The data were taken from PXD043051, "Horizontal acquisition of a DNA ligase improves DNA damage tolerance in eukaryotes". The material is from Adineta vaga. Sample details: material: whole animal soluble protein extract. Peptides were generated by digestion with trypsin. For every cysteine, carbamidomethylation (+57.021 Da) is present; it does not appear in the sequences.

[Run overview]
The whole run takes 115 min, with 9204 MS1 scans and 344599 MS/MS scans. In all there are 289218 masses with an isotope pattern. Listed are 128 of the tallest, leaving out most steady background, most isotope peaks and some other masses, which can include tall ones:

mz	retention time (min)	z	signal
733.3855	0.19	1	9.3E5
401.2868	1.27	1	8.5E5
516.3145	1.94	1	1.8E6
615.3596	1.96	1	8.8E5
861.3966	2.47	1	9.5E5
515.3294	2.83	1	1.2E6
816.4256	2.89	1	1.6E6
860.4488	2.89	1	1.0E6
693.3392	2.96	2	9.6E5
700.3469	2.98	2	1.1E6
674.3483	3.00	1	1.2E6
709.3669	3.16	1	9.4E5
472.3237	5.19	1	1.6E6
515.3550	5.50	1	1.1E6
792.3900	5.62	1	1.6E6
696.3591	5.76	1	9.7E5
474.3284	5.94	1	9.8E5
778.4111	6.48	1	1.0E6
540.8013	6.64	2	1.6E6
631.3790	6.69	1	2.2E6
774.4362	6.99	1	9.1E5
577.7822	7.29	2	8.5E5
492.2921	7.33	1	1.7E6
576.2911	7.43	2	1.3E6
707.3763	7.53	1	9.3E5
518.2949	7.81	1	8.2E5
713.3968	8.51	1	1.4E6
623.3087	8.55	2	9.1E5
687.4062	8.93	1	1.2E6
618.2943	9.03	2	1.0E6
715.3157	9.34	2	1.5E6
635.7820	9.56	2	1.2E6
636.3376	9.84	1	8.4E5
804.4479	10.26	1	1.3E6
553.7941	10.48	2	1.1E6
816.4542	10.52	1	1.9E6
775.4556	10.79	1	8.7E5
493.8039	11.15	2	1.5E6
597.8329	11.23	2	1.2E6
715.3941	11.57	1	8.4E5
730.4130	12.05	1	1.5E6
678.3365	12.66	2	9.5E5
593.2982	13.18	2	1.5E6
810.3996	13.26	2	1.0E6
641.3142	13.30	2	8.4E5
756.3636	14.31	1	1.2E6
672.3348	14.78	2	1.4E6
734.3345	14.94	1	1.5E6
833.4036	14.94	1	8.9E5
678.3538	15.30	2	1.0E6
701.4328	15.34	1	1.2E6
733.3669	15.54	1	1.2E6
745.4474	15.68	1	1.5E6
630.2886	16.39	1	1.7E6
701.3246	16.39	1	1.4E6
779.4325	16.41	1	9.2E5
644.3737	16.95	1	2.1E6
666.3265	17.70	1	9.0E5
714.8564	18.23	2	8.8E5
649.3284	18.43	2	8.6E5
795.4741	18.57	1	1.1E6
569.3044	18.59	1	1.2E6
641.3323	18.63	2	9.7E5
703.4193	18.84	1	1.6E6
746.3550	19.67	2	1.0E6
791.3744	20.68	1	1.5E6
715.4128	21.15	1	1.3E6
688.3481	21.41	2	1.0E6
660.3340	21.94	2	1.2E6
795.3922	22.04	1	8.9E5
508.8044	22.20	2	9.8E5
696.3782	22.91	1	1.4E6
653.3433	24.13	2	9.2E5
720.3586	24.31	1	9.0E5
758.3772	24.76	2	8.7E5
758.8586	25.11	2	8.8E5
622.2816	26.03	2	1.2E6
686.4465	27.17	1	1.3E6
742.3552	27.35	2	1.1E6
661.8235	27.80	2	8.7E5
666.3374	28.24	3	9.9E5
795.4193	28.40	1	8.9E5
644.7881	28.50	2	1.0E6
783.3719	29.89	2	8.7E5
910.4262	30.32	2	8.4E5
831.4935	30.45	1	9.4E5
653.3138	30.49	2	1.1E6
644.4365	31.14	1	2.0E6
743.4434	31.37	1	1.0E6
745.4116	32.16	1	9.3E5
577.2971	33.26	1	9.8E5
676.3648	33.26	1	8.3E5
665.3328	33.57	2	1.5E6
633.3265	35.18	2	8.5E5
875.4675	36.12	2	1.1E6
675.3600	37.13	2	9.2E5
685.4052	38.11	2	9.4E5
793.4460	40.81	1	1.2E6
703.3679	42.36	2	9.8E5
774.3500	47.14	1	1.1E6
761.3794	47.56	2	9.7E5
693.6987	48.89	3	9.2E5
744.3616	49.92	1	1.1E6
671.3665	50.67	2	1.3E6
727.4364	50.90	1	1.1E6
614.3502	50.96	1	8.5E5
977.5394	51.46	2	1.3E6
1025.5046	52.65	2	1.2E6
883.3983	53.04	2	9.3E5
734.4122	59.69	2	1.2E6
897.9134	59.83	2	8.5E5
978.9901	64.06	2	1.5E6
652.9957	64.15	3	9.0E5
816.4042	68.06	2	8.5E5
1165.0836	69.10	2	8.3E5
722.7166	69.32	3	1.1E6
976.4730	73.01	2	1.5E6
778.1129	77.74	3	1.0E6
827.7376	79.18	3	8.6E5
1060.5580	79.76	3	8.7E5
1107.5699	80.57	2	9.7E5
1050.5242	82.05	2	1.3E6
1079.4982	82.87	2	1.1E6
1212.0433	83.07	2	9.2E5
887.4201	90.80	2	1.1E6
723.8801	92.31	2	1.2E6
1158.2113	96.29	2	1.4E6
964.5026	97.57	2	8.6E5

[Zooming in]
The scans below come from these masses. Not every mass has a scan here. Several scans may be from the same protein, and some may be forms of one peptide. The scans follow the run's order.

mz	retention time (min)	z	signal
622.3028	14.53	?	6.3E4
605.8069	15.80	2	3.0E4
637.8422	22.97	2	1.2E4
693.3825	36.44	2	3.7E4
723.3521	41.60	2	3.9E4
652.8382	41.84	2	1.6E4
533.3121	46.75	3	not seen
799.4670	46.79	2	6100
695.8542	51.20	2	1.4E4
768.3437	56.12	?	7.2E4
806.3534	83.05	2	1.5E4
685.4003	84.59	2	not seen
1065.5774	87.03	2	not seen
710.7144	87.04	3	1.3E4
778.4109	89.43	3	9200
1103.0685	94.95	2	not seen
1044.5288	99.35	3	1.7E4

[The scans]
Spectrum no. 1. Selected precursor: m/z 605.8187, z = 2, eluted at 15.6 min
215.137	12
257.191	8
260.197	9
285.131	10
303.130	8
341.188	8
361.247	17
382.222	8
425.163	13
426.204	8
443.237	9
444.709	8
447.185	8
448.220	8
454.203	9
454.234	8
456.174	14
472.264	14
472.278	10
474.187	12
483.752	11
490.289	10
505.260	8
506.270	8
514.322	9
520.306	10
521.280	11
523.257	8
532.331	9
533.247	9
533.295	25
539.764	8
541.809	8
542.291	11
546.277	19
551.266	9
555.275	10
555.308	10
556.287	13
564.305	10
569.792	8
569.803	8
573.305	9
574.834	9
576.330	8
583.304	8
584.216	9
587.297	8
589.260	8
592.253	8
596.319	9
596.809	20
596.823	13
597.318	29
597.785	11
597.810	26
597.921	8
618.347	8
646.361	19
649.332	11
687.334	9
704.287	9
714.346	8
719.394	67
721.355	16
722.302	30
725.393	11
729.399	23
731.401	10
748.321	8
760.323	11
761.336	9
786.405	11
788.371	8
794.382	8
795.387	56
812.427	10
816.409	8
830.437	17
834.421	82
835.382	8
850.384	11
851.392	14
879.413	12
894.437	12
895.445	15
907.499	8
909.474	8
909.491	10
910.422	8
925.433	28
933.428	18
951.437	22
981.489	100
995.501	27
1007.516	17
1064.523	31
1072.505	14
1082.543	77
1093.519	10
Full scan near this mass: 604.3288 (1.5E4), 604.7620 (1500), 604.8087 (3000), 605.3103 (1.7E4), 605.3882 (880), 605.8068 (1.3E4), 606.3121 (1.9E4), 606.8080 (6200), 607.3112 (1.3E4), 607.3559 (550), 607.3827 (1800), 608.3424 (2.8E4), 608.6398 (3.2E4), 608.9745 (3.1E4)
Peptide call: KTFDTQETLK - confident
From: Dynein heavy chain, cytoplasmic (EDS130_LOCUS21755, A0A814RNX3, Adineta ricciae)
Fragment assignments: y8 981.489, y7 834.421, y9 1082.543, y6 719.394, b9 1064.523, b8 951.437, parent-H2O^2+ 596.809, b8-H2O 933.428, y3 361.247, b6 721.355, int DTQE 474.187, b7 850.384, y4 490.289, y4-H2O 472.278, y2 260.197, y5 618.347, y7-H2O 816.409

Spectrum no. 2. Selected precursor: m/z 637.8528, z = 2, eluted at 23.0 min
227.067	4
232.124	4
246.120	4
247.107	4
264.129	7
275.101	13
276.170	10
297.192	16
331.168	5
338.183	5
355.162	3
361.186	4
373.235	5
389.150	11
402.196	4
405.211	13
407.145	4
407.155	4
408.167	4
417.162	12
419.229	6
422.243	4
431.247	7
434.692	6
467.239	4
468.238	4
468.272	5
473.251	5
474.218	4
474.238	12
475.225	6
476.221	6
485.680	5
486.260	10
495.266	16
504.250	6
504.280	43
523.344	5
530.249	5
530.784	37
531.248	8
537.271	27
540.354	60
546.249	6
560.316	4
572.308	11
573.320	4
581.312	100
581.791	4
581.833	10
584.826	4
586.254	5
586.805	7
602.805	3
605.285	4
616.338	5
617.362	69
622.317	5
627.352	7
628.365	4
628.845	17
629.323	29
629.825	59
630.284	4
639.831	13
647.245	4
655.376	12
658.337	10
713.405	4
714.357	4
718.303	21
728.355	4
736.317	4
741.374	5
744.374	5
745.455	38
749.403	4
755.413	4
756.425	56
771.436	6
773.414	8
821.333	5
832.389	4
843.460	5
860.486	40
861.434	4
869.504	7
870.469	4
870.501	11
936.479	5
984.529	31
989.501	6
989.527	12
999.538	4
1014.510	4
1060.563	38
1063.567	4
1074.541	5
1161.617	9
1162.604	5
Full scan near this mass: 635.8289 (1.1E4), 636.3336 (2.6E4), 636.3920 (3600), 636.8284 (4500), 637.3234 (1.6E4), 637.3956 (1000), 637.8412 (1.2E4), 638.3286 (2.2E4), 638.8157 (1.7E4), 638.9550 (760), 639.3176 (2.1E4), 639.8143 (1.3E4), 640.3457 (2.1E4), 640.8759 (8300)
Peptide call: ITAEDKIVETR - confident
From: Dynein heavy chain, cytoplasmic (EDS130_LOCUS21755, A0A814RNX3, Adineta ricciae)
Fragment assignments: y10^2+ 581.312, y5 617.362, y4 504.280, y7 860.486, y9 1060.563, y6 745.455, y9^2+ 530.784, parent-H2O^2+ 628.845, y8^2+ 495.266, y3 405.211, y8 989.527, int TAED 417.162, y10-H2O^2+ 572.308, b8 870.501, y4-H2O 486.260, y2 276.170, b6 658.337, y10 1161.617, b7 771.436, y7-NH3 843.460, y6^2+ 373.235, b5 530.249, b9 999.538
Probably co-isolated: QYDITDPAKPK, 2+, precursor 638.33. Ions: b3 407.155, y5 540.354, y6 655.376, b6 736.317, y7 756.425

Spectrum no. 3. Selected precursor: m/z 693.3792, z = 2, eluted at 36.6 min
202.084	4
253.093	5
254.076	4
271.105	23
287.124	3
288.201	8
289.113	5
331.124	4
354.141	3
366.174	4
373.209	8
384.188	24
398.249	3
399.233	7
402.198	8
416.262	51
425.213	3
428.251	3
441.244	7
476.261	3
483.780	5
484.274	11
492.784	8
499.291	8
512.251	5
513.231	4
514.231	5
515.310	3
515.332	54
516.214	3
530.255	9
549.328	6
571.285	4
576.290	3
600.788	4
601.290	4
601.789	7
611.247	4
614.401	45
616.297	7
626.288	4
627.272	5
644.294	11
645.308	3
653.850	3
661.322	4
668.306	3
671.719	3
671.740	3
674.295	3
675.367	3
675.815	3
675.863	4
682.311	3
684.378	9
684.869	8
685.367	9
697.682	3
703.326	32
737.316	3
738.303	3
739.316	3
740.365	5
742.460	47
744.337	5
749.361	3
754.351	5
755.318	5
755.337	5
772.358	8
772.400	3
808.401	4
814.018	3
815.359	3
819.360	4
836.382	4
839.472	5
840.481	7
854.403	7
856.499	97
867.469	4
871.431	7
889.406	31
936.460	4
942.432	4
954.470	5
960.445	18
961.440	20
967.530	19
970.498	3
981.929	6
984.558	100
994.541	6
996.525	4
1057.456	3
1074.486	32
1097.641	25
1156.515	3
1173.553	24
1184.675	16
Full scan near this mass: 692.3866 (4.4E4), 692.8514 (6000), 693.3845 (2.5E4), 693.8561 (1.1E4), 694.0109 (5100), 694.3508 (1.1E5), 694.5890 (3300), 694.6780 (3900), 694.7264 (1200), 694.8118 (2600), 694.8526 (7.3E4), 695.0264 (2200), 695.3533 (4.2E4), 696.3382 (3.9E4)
Peptide call: NSSIQNQVVQLR - confident
From: Dynein heavy chain, cytoplasmic (EDS130_LOCUS21755, A0A814RNX3, Adineta ricciae)
Fragment assignments: y8 984.558, y7 856.499, y4 515.332, y3 416.262, y6 742.460, y5 614.401, y9 1097.641, b4-H2O 384.188, b3-H2O 271.105, y8-NH3 967.530, y10 1184.675, b6 644.294, y8-NH3^2+ 484.274, parent-H2O^2+ 684.378, b5 530.255, y8^2+ 492.784, y2 288.201, b7 772.358, parent-NH3^2+ 684.869, b4 402.198, b8 871.431, y3-NH3 399.233, b8-NH3 854.403, int NQVV 441.244, y9^2+ 549.328, b3 289.113, b7-H2O 754.351, b7-NH3 755.337, y7-NH3 839.472, b6-NH3 627.272, b5-H2O 512.251, b6-H2O 626.288, b5-NH3 513.231, b2 202.084, b9 970.498, y3-H2O 398.249
Probably co-isolated: TIVNAWSNEPEK, 2+, precursor 694.35. Ions: y3 373.209, b4 428.251, b5 499.291, y5 616.297, b6 685.367, y6 703.326, b7 772.400, y7 889.406, y8 960.445, y9 1074.486, y10 1173.553

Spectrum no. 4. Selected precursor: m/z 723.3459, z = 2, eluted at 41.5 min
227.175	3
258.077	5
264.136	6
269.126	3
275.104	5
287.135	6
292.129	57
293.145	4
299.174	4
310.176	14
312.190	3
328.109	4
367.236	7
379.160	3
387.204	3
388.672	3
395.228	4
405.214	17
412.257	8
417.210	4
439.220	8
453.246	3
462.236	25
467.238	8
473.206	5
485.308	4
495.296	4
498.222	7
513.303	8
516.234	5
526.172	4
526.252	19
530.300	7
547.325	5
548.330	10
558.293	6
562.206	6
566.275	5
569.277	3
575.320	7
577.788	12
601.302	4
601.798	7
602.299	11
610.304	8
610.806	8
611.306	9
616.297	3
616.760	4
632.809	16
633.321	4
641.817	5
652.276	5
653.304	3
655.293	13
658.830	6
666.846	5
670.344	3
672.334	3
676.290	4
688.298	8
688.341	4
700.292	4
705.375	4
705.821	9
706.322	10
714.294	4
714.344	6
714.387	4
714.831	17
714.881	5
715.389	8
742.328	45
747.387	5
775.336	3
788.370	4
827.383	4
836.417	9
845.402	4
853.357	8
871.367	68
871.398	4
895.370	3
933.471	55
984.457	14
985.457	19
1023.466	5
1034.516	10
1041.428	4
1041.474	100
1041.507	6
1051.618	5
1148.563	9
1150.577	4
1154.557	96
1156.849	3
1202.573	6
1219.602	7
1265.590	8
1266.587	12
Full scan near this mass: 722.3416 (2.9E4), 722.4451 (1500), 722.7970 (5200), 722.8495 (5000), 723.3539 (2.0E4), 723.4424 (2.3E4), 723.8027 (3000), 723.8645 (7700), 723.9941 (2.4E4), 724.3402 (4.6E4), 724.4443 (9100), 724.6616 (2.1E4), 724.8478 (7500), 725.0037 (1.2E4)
Peptide call: YQLGIESESEYK - confident
From: Dynein heavy chain, cytoplasmic (EDS130_LOCUS21755, A0A814RNX3, Adineta ricciae)
Fragment assignments: y9 1041.474, y10 1154.557, y7 871.367, b2 292.129, y6 742.328, b4 462.236, y4 526.252, parent-NH3^2+ 714.831, b3 405.214, y11-H2O^2+ 632.809, y2 310.176, y8 984.457, y5 655.293, y11-NH3 M+1 1266.587, y10^2+ 577.788, y7-H2O 853.357, y3 439.220, y11-NH3 1265.590, int QLGI 412.257, b5 575.320, a2 264.136, parent-H2O^2+ 714.344, b5-NH3 558.293, y9-H2O 1023.466, y11^2+ 641.817, b2-NH3 275.104, a5 547.325, y2-NH3 293.145, int QLG 299.174, b3-H2O 387.204, y10-NH3^2+ 569.277

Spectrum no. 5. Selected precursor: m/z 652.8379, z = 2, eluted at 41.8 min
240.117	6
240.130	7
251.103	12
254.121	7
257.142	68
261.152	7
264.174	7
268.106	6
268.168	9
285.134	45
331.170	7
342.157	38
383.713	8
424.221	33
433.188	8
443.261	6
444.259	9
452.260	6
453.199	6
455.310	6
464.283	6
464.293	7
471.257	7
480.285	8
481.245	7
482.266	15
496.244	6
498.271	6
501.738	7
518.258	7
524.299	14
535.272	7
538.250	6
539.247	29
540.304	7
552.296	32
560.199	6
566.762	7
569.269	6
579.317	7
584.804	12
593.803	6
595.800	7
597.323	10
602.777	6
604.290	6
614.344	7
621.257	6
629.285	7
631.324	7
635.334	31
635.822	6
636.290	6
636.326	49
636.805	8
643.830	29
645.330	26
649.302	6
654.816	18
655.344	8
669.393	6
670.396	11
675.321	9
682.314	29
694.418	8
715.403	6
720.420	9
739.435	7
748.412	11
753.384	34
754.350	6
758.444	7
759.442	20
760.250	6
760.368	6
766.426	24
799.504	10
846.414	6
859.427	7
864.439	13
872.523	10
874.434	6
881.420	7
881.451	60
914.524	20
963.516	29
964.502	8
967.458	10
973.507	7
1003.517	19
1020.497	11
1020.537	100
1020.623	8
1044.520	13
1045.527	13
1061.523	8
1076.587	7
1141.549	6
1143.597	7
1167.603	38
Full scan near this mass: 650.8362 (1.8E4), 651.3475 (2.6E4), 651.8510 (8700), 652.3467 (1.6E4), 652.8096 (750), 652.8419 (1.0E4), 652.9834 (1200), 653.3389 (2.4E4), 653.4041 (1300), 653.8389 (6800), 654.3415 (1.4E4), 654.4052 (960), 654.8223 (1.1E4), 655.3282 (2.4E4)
Peptide call: HFGPITIDYNK - confident
From: Dynein heavy chain, cytoplasmic (EDS130_LOCUS21755, A0A814RNX3, Adineta ricciae)
Fragment assignments: y9 1020.537, a2 257.142, b8 881.451, b2 285.134, b3 342.157, y10 1167.603, y6 753.384, y3 424.221, b5 552.296, b6-H2O 635.334, y8 963.516, parent-H2O^2+ 643.830, y4 539.247, b7 766.426, y9-NH3 1003.517, y8^2+ 482.266, a5 524.299, b9 1044.520, b9 M+1 1045.527, b7-H2O 748.412, int GPI 268.168, b7^2+ 383.713, y2 261.152, int PITID 540.304, b10-NH3 1141.549

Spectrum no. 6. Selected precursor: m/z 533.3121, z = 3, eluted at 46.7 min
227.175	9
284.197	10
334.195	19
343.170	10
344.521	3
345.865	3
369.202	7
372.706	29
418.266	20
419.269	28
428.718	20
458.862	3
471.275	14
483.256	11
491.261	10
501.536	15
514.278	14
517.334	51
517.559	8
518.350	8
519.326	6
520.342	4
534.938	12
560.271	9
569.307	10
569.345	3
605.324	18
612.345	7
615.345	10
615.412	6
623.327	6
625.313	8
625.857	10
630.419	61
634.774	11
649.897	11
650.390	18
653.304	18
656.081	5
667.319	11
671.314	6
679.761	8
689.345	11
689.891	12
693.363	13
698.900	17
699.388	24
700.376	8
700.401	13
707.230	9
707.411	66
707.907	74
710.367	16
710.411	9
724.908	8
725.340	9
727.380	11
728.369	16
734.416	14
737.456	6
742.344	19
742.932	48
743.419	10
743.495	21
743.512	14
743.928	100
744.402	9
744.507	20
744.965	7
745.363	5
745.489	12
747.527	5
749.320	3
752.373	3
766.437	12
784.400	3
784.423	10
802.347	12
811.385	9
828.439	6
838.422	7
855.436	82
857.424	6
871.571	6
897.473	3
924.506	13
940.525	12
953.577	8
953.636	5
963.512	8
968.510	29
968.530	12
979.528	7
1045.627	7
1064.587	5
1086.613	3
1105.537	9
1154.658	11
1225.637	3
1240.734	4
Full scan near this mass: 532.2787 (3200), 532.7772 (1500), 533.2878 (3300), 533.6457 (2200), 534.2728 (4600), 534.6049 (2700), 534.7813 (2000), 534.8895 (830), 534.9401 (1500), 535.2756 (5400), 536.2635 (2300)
Peptide call: LADRPSSQLLVASLK - confident
From: Dynein heavy chain, cytoplasmic (EDS130_LOCUS21755, A0A814RNX3, Adineta ricciae)
Fragment assignments: b8 855.436, y13^2+ M+1 707.907, y13^2+ 707.411, y6 630.419, y5 517.334, y14^2+ 742.932, b9 968.510, y7 743.495, y4 418.266, y13-NH3^2+ 698.900, y14-NH3^2+ 734.416, a9 940.525, y12^2+ 649.897, b7 727.380, int LVA 284.197, y10 1045.627, b6-NH3 623.327, y8 871.571, b10-NH3 1064.587

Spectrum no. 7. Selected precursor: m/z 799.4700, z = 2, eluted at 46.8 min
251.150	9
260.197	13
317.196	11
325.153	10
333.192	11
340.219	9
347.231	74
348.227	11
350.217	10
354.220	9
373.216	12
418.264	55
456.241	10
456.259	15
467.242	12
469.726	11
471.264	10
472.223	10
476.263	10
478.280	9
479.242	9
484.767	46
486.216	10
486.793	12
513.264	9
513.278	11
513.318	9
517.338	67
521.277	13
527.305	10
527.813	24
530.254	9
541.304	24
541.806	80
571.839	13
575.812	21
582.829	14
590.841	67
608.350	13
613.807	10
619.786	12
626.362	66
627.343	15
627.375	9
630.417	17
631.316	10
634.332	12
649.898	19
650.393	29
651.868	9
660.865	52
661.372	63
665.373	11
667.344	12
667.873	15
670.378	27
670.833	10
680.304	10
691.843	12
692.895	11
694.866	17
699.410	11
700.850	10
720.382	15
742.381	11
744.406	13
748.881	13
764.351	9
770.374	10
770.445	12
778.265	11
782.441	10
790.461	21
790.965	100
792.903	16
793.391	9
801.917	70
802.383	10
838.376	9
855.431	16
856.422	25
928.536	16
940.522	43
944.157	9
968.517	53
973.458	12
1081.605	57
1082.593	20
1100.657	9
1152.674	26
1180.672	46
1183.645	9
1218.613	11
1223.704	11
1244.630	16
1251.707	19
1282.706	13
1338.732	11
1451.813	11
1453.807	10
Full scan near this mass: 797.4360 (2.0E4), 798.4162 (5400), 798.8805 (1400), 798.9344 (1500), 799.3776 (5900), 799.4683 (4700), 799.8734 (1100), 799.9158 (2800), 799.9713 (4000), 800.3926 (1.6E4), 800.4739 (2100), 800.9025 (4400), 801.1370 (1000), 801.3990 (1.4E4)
The same neutral mass as scan 6, at another charge and at about the same time. Recurring here: scan 6's b8, b9, y4, y5, y6 and y12^2+.
Peptide call: LADRPSSQLLVASLK - confident
From: Dynein heavy chain, cytoplasmic (EDS130_LOCUS21755, A0A814RNX3, Adineta ricciae)
Fragment assignments: parent-NH3^2+ 790.965, y3 347.231, b11^2+ 590.841, y5 517.338, b12^2+ 626.362, b13-NH3^2+ 661.372, b10 1081.605, y4 418.264, b9 968.517, b13-H2O^2+ 660.865, b9^2+ 484.767, b11 1180.672, a9 940.522, a11 1152.674, b10^2+ 541.304, parent-H2O^2+ 790.461, y12^2+ 649.898, b12 1251.707, y6 630.417, b8 855.431, b4 456.259, y2 260.197, y11^2+ 571.839, b13 1338.732, b14 1451.813, a12 1223.704, int PSSQL 513.264

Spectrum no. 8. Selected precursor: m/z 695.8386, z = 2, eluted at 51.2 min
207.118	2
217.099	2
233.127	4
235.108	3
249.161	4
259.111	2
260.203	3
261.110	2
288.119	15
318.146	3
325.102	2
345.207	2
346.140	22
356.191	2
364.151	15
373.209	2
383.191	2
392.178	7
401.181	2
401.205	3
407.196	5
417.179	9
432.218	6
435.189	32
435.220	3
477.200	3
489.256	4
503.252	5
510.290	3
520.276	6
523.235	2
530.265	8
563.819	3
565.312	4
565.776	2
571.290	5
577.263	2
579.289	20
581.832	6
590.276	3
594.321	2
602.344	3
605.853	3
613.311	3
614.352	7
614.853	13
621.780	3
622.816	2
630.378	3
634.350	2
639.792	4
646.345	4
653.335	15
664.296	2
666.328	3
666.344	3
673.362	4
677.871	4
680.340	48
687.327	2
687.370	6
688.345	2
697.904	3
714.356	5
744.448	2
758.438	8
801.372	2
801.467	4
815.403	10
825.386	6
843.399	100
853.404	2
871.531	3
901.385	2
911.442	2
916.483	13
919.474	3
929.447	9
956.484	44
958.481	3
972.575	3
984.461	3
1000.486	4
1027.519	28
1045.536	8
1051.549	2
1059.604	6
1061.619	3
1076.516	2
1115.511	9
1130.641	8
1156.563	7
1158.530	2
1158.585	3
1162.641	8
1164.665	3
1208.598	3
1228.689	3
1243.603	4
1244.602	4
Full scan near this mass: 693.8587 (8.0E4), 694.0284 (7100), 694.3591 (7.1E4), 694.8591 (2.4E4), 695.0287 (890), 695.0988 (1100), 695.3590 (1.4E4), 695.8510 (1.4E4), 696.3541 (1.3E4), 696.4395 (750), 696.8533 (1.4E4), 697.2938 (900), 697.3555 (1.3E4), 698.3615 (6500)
Peptide call: FSEAIYTFQER - confident
From: Dynein heavy chain, cytoplasmic (EDS130_LOCUS21755, A0A814RNX3, Adineta ricciae)
Fragment assignments: y6 843.399, y5 680.340, y7 956.484, b4 435.189, y8 1027.519, b3-H2O 346.140, y4 579.289, int SEA 288.119, b3 364.151, b4-H2O 417.179, b5-H2O 530.265, y9 1156.563, y6-H2O 825.386, y3 432.218, a4 407.196, y10 M+1 1244.602, y10 1243.603, int SEAI 401.205, b2 235.108, b2-H2O 217.099, parent-NH3^2+ 687.327
Probably co-isolated: YPASTIQILGAEK, 2+, precursor 695.88. Ions: y7 758.438, y8 871.531, y9 972.575, y10 1059.604, y11 1130.641

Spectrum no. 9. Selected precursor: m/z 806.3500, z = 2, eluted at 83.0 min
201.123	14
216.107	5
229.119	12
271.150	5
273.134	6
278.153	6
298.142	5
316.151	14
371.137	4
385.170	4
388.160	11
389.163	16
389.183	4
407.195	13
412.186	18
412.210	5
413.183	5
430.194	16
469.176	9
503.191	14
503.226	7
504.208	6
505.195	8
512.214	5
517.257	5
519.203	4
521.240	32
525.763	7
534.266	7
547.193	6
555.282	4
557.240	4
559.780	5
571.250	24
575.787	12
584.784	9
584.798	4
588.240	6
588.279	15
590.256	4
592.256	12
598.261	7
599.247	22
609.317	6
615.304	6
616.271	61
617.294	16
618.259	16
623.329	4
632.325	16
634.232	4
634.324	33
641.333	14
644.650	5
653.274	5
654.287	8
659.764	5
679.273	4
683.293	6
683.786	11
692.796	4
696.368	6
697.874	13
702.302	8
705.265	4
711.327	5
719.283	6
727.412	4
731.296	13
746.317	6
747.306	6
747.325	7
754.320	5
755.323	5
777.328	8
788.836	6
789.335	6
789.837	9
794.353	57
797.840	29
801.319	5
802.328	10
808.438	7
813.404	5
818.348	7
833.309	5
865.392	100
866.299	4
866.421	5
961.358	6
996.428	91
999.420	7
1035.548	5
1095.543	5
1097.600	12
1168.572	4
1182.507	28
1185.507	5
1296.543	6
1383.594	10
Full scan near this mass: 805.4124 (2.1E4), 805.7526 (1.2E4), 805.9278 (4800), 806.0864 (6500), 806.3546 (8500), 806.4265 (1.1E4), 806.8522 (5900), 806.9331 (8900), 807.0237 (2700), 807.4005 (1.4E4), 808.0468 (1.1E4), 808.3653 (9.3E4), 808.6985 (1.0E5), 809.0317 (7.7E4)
Peptide call: DISNWMACLNEMK - confident
From: Dynein heavy chain, cytoplasmic (EDS130_LOCUS21755, A0A814RNX3, Adineta ricciae)
Fragment assignments: y7 865.392, y8 996.428, b5 616.271, y6 794.353, y5 634.324, y4 521.240, parent-NH3^2+ 797.840, y9 1182.507, b5-NH3 599.247, b4-H2O 412.186, b4 430.194, y6-NH3^2+ 389.163, y5-NH3 617.294, a5 588.279, b3 316.151, a2 201.123, y3 407.195, b2 229.119, int SNW 388.160, y11-NH3^2+ 683.786, y11 1383.594, y6-NH3 777.328, y4-H2O 503.226, b7 818.348, b5-H2O 598.261, y10 1296.543, y4-NH3 504.208, b6 747.306, b8-NH3 961.358, y2 278.153, y11-H2O^2+ 683.293, b7-NH3 801.319, b3-H2O 298.142, int SNWM 519.203, y3-H2O 389.183

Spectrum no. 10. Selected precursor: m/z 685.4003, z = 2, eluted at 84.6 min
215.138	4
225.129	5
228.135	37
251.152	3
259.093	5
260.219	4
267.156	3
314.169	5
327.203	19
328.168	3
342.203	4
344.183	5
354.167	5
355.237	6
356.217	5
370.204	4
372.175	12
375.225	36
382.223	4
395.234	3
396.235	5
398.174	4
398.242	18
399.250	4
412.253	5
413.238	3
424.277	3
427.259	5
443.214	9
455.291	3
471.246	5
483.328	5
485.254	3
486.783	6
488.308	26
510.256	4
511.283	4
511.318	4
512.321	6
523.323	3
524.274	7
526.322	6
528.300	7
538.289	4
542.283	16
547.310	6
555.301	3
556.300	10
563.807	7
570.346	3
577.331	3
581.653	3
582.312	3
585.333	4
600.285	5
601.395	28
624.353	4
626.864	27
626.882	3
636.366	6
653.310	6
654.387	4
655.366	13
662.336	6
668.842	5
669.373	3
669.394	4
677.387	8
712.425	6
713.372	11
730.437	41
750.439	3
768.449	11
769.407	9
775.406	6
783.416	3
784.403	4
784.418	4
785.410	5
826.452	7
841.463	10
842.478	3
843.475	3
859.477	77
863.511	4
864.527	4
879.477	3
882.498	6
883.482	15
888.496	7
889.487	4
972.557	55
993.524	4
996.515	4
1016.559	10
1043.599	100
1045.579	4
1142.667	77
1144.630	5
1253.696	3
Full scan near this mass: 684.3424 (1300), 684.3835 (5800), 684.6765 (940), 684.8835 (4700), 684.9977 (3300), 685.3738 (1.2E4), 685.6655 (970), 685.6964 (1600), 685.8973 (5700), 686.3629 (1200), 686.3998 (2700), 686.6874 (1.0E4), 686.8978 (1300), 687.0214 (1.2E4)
Peptide call: VQVALEELLDLK - confident
From: Dynein heavy chain, cytoplasmic (EDS130_LOCUS21755, A0A814RNX3, Adineta ricciae)
Fragment assignments: y9 1043.599, y7 859.477, y10 1142.667, y8 972.557, y6 730.437, b2 228.135, y3 375.225, y5 601.395, y11-H2O^2+ 626.864, y4 488.308, b3 327.203, b4 398.242, int LEE 372.175, y7-H2O 841.463, int ALEE 443.214, b7 769.407, y8^2+ 486.783, b8 882.498, y6-H2O 712.425, int ELL 356.217, int QVAL 412.253, int EE 259.093, int ELLD 471.246, int LEE-H2O 354.167, a5 483.328, int ALE 314.169, int LLD 342.203, b5 511.318, int VALE 413.238, y11-NH3 1253.696

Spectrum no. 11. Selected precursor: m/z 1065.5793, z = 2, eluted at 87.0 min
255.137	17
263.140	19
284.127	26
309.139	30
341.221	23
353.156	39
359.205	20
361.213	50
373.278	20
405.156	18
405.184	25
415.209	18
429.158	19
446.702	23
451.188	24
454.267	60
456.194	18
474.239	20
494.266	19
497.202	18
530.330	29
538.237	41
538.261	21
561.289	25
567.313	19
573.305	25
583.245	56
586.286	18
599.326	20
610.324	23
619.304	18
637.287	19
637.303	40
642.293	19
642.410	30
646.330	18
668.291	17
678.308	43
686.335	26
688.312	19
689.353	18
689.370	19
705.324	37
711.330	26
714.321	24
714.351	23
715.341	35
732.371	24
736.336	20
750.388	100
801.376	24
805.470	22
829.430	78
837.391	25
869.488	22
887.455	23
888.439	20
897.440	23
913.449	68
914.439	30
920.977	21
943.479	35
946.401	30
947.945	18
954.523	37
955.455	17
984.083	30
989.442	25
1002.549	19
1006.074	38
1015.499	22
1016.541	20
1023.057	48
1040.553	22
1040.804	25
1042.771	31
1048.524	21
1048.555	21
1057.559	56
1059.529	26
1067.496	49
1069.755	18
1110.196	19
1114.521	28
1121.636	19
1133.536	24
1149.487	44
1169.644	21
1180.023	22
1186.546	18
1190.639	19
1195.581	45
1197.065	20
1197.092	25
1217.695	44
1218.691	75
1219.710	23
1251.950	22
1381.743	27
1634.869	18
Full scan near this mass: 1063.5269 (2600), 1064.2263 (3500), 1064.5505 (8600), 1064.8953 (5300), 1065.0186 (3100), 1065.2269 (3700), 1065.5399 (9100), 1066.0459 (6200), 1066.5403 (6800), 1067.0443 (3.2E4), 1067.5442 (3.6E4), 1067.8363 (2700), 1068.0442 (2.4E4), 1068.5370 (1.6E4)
Peptide call: SHQANVLYPFAVSLIESVR - probable
From: Dynein heavy chain, cytoplasmic (EDS130_LOCUS21755, A0A814RNX3, Adineta ricciae)
Fragment assignments: b7 750.388, b8 913.449, y3 361.213, y11 1217.695, b5 538.237, b6 637.303, b3 353.156, b7-H2O 732.371

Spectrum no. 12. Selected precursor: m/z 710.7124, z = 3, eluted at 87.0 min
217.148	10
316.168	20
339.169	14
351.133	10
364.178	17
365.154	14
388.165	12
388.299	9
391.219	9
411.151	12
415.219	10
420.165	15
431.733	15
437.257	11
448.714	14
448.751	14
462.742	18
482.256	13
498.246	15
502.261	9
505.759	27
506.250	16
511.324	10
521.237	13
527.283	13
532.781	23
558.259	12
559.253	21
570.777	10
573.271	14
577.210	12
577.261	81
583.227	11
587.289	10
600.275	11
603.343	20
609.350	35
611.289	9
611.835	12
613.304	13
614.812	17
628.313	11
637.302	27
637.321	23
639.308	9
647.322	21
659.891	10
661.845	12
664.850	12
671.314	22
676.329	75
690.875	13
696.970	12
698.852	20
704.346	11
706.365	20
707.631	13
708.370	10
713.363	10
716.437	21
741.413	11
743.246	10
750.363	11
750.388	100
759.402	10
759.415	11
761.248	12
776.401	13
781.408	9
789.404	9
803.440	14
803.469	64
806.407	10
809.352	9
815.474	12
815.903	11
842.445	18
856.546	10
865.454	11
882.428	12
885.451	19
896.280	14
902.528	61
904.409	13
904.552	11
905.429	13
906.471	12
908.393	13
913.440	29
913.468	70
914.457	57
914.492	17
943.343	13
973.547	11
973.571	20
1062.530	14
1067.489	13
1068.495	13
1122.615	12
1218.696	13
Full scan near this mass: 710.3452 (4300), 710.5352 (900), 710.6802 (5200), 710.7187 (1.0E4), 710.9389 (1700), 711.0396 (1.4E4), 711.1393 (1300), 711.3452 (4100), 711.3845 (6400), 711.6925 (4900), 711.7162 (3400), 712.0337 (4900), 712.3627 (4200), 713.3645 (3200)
Same neutral mass as scan 11, in a different charge state and at about the same time. The peaks in common include that scan's b6, b7 and b8.
Peptide call: SHQANVLYPFAVSLIESVR - confident
From: Dynein heavy chain, cytoplasmic (EDS130_LOCUS21755, A0A814RNX3, Adineta ricciae)
Fragment assignments: b7 750.388, y7 803.469, y8 902.528, y11^2+ 609.350, b8 913.440, b9^2+ 505.759, b6 637.302, y6 716.437, int PFA 316.168, y9 973.571, b13-H2O^2+ 698.852, y5 603.343, b16^2+ 885.451, b11^2+ 614.812, b8-NH3^2+ 448.714, y12^2+ 690.875, b10-NH3^2+ 570.777

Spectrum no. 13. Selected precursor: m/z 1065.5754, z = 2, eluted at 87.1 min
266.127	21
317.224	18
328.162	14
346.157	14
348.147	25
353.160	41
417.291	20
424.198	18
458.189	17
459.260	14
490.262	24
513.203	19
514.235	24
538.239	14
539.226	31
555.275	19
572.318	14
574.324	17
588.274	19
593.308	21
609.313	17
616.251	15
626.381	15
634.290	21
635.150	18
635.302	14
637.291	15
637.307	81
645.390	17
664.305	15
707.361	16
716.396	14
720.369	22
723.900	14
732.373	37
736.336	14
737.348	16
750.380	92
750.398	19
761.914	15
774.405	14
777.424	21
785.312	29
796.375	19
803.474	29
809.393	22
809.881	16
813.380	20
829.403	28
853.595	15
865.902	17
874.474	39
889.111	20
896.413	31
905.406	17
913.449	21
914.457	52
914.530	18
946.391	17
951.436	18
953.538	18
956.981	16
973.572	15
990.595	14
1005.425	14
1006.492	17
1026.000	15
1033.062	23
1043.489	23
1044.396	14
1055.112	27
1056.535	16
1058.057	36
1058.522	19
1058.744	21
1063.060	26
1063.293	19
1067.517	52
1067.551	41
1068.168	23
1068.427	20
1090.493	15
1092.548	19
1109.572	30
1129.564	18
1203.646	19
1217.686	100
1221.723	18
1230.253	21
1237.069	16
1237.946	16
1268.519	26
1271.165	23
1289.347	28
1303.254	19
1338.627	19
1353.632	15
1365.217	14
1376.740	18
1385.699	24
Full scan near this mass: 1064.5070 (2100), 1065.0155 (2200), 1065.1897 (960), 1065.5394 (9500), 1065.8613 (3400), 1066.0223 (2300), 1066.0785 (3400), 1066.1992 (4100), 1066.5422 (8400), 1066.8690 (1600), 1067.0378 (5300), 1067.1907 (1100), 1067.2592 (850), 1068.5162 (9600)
Same precursor as scan 11 and at about the same time. The peaks in common include that scan's b3, b5, b6, b7, b8 and y11.
Peptide call: SHQANVLYPFAVSLIESVR - confident
From: Dynein heavy chain, cytoplasmic (EDS130_LOCUS21755, A0A814RNX3, Adineta ricciae)
Fragment assignments: y11 1217.686, b6 637.307, b3 353.160, b7-H2O 732.373, b8-NH3 896.413, y7 803.474, y4 490.262, b8 913.449, b7 750.398, b4 424.198, y17^2+ 953.538, a6 609.313, y9 973.572, b5 538.239

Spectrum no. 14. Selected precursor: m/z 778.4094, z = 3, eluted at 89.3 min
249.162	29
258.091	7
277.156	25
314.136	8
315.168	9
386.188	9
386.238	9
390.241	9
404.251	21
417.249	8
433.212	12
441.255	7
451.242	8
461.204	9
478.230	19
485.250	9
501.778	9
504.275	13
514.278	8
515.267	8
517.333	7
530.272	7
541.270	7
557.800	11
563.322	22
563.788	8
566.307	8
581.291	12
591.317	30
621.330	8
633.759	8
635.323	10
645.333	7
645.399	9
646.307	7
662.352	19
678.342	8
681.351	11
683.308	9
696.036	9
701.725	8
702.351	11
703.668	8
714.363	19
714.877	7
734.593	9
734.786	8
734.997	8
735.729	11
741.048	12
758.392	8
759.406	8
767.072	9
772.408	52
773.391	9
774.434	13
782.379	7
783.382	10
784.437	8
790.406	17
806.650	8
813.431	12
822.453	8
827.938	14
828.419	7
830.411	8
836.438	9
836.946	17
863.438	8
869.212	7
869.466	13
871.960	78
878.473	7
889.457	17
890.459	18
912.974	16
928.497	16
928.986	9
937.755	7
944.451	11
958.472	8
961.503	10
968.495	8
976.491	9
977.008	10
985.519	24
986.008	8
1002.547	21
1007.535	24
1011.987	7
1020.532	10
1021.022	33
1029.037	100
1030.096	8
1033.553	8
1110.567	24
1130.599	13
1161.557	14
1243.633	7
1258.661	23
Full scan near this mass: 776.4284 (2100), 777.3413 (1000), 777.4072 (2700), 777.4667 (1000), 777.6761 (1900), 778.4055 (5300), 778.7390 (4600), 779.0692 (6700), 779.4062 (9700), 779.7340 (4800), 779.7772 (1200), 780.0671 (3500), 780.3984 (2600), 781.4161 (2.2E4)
Peptide call: LYSNLAQWVQQLDEQIEKK - confident
From: Dynein heavy chain, cytoplasmic (EDS130_LOCUS21755, A0A814RNX3, Adineta ricciae)
Fragment assignments: y17^2+ 1029.037, y14^2+ 871.960, y12^2+ 772.408, b5 591.317, a2 249.162, b2 277.156, y18^2+ 1110.567, y16^2+ 985.519, y10 1258.661, a5 563.322, y3 404.251, y8 1002.547, b6 662.352, b4 478.230, y7 M+1 890.459, b7 790.406, y7 889.457, y13^2+ M+1 836.946, y15^2+ 928.497, y6 774.434, y9 1130.599, y17-NH3^2+ 1020.532, y16-NH3^2+ 977.008, y3-H2O 386.238, y13^2+ 836.438, int AQWV 485.250, y5 645.399, b7-NH3 773.391, int SNL 315.168, b4-NH3 461.204, b8 976.491, y8^2+ 501.778, y14-NH3^2+ 863.438, b8-H2O 958.472, y10-NH3^2+ 621.330, b6-NH3 645.333, y4 517.333

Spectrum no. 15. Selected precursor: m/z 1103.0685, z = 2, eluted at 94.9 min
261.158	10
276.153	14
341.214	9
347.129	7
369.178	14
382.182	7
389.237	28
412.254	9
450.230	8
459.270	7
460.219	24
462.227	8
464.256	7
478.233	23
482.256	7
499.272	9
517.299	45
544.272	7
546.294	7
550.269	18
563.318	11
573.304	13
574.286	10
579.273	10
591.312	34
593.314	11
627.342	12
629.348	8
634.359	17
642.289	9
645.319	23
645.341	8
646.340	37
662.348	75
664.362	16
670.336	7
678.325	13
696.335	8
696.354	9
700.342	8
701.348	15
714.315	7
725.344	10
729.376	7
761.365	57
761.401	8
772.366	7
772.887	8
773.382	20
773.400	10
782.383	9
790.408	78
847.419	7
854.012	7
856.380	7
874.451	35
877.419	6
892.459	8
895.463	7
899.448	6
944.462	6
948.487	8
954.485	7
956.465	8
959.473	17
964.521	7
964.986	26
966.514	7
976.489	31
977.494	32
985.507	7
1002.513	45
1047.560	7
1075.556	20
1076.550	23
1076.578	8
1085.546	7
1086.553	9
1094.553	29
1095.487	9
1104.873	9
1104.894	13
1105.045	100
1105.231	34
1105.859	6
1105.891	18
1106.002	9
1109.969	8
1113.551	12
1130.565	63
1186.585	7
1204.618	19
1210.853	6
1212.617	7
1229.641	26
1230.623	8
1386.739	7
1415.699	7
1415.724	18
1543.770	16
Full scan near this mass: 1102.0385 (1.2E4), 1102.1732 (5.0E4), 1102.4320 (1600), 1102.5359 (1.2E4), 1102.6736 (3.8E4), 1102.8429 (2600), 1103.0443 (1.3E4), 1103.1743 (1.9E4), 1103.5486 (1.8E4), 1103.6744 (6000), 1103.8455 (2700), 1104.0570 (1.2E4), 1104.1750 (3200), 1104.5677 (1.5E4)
Relative to scan 14, the neutral mass is about 128.08 Da lighter. Recurring here: scan 14's b4, b5, b6, b7 and b8. Shifted by that mass: that scan's y6 to 646.340 (y5 here), y7 to 761.365 (y6 here), y8 to 874.451 (y7 here), y9 to 1002.513 (y8 here), y10 to 1130.565 (y9 here).
Peptide call: LYSNLAQWVQQLDEQIEK - confident
From: Dynein heavy chain, cytoplasmic (EDS130_LOCUS21755, A0A814RNX3, Adineta ricciae)
Fragment assignments: b7 790.408, b6 662.348, y9 1130.565, y6 761.365, y8 1002.513, y4 517.299, y5 646.340, y7 874.451, b5 591.312, b8 M+1 977.494, b8 976.489, parent-NH3^2+ 1094.553, y3 389.237, y16^2+ 964.986, y10 1229.641, b4-H2O 460.219, b6-NH3 645.319, b4 478.233, b9 M+1 1076.550, b9 1075.556, b7-NH3 773.382, y11 1415.724, a6 634.359, b8-NH3 959.473, y12 1543.770, y2 276.153, b5-H2O 573.304, y9-NH3 1113.551, a5 563.318, b5-NH3 574.286, a8 948.487, y16-NH3^2+ 956.465, a9 1047.560, y10-NH3 1212.617, b10-NH3 1186.585

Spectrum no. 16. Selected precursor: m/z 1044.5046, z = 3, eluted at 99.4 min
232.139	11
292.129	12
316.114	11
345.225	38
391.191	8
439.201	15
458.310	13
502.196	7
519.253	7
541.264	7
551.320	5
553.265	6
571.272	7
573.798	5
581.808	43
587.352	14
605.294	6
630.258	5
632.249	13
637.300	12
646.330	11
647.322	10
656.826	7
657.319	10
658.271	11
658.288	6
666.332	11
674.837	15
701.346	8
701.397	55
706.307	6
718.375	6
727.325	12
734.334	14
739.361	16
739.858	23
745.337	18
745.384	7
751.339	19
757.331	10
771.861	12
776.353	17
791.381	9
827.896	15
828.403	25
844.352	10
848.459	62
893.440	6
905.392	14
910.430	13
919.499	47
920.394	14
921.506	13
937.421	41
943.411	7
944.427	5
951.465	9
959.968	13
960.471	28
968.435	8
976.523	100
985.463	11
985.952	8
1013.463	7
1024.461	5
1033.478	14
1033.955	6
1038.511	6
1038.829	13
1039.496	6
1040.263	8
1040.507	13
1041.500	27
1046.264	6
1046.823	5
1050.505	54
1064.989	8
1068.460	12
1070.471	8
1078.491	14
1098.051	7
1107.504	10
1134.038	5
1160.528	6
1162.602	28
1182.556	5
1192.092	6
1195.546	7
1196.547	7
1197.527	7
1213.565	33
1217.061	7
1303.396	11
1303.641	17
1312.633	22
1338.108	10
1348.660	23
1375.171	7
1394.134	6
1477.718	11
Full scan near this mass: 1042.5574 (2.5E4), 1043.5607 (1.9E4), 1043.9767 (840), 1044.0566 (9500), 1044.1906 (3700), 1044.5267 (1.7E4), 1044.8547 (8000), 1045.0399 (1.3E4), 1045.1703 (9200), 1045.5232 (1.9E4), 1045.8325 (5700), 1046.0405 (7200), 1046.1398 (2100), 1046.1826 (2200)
Peptide call: unknown

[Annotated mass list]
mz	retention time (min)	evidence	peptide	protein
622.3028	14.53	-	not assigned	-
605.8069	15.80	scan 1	KTFDTQETLK	Dynein heavy chain, cytoplasmic (A0A814RNX3)
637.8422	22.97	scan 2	ITAEDKIVETR	Dynein heavy chain, cytoplasmic (A0A814RNX3)
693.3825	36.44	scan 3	NSSIQNQVVQLR	Dynein heavy chain, cytoplasmic (A0A814RNX3)
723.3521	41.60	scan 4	YQLGIESESEYK	Dynein heavy chain, cytoplasmic (A0A814RNX3)
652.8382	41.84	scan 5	HFGPITIDYNK	Dynein heavy chain, cytoplasmic (A0A814RNX3)
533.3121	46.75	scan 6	LADRPSSQLLVASLK	Dynein heavy chain, cytoplasmic (A0A814RNX3)
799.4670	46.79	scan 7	LADRPSSQLLVASLK	Dynein heavy chain, cytoplasmic (A0A814RNX3)
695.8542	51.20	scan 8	FSEAIYTFQER	Dynein heavy chain, cytoplasmic (A0A814RNX3)
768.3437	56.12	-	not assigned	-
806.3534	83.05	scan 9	DISNWMACLNEMK	Dynein heavy chain, cytoplasmic (A0A814RNX3)
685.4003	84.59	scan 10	VQVALEELLDLK	Dynein heavy chain, cytoplasmic (A0A814RNX3)
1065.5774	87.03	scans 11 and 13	SHQANVLYPFAVSLIESVR	Dynein heavy chain, cytoplasmic (A0A814RNX3)
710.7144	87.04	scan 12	SHQANVLYPFAVSLIESVR	Dynein heavy chain, cytoplasmic (A0A814RNX3)
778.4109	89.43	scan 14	LYSNLAQWVQQLDEQIEKK	Dynein heavy chain, cytoplasmic (A0A814RNX3)
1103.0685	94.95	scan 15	LYSNLAQWVQQLDEQIEK	Dynein heavy chain, cytoplasmic (A0A814RNX3)
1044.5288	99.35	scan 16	not assigned	-

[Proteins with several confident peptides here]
- Scans 1, 2, 3, 4, 5, 6, 7, 8, 9, 10, 11, 12, 13, 14 and 15: 12 peptides of Dynein heavy chain, cytoplasmic (EDS130_LOCUS21755, A0A814RNX3, Adineta ricciae). These scans cover residues 803-821, 830-844, 871-881, 927-945, 1050-1061, 1120-1132, 1136-1156, 1274-1285, 1288-1298 and 1368-1379 of its 4684 residues.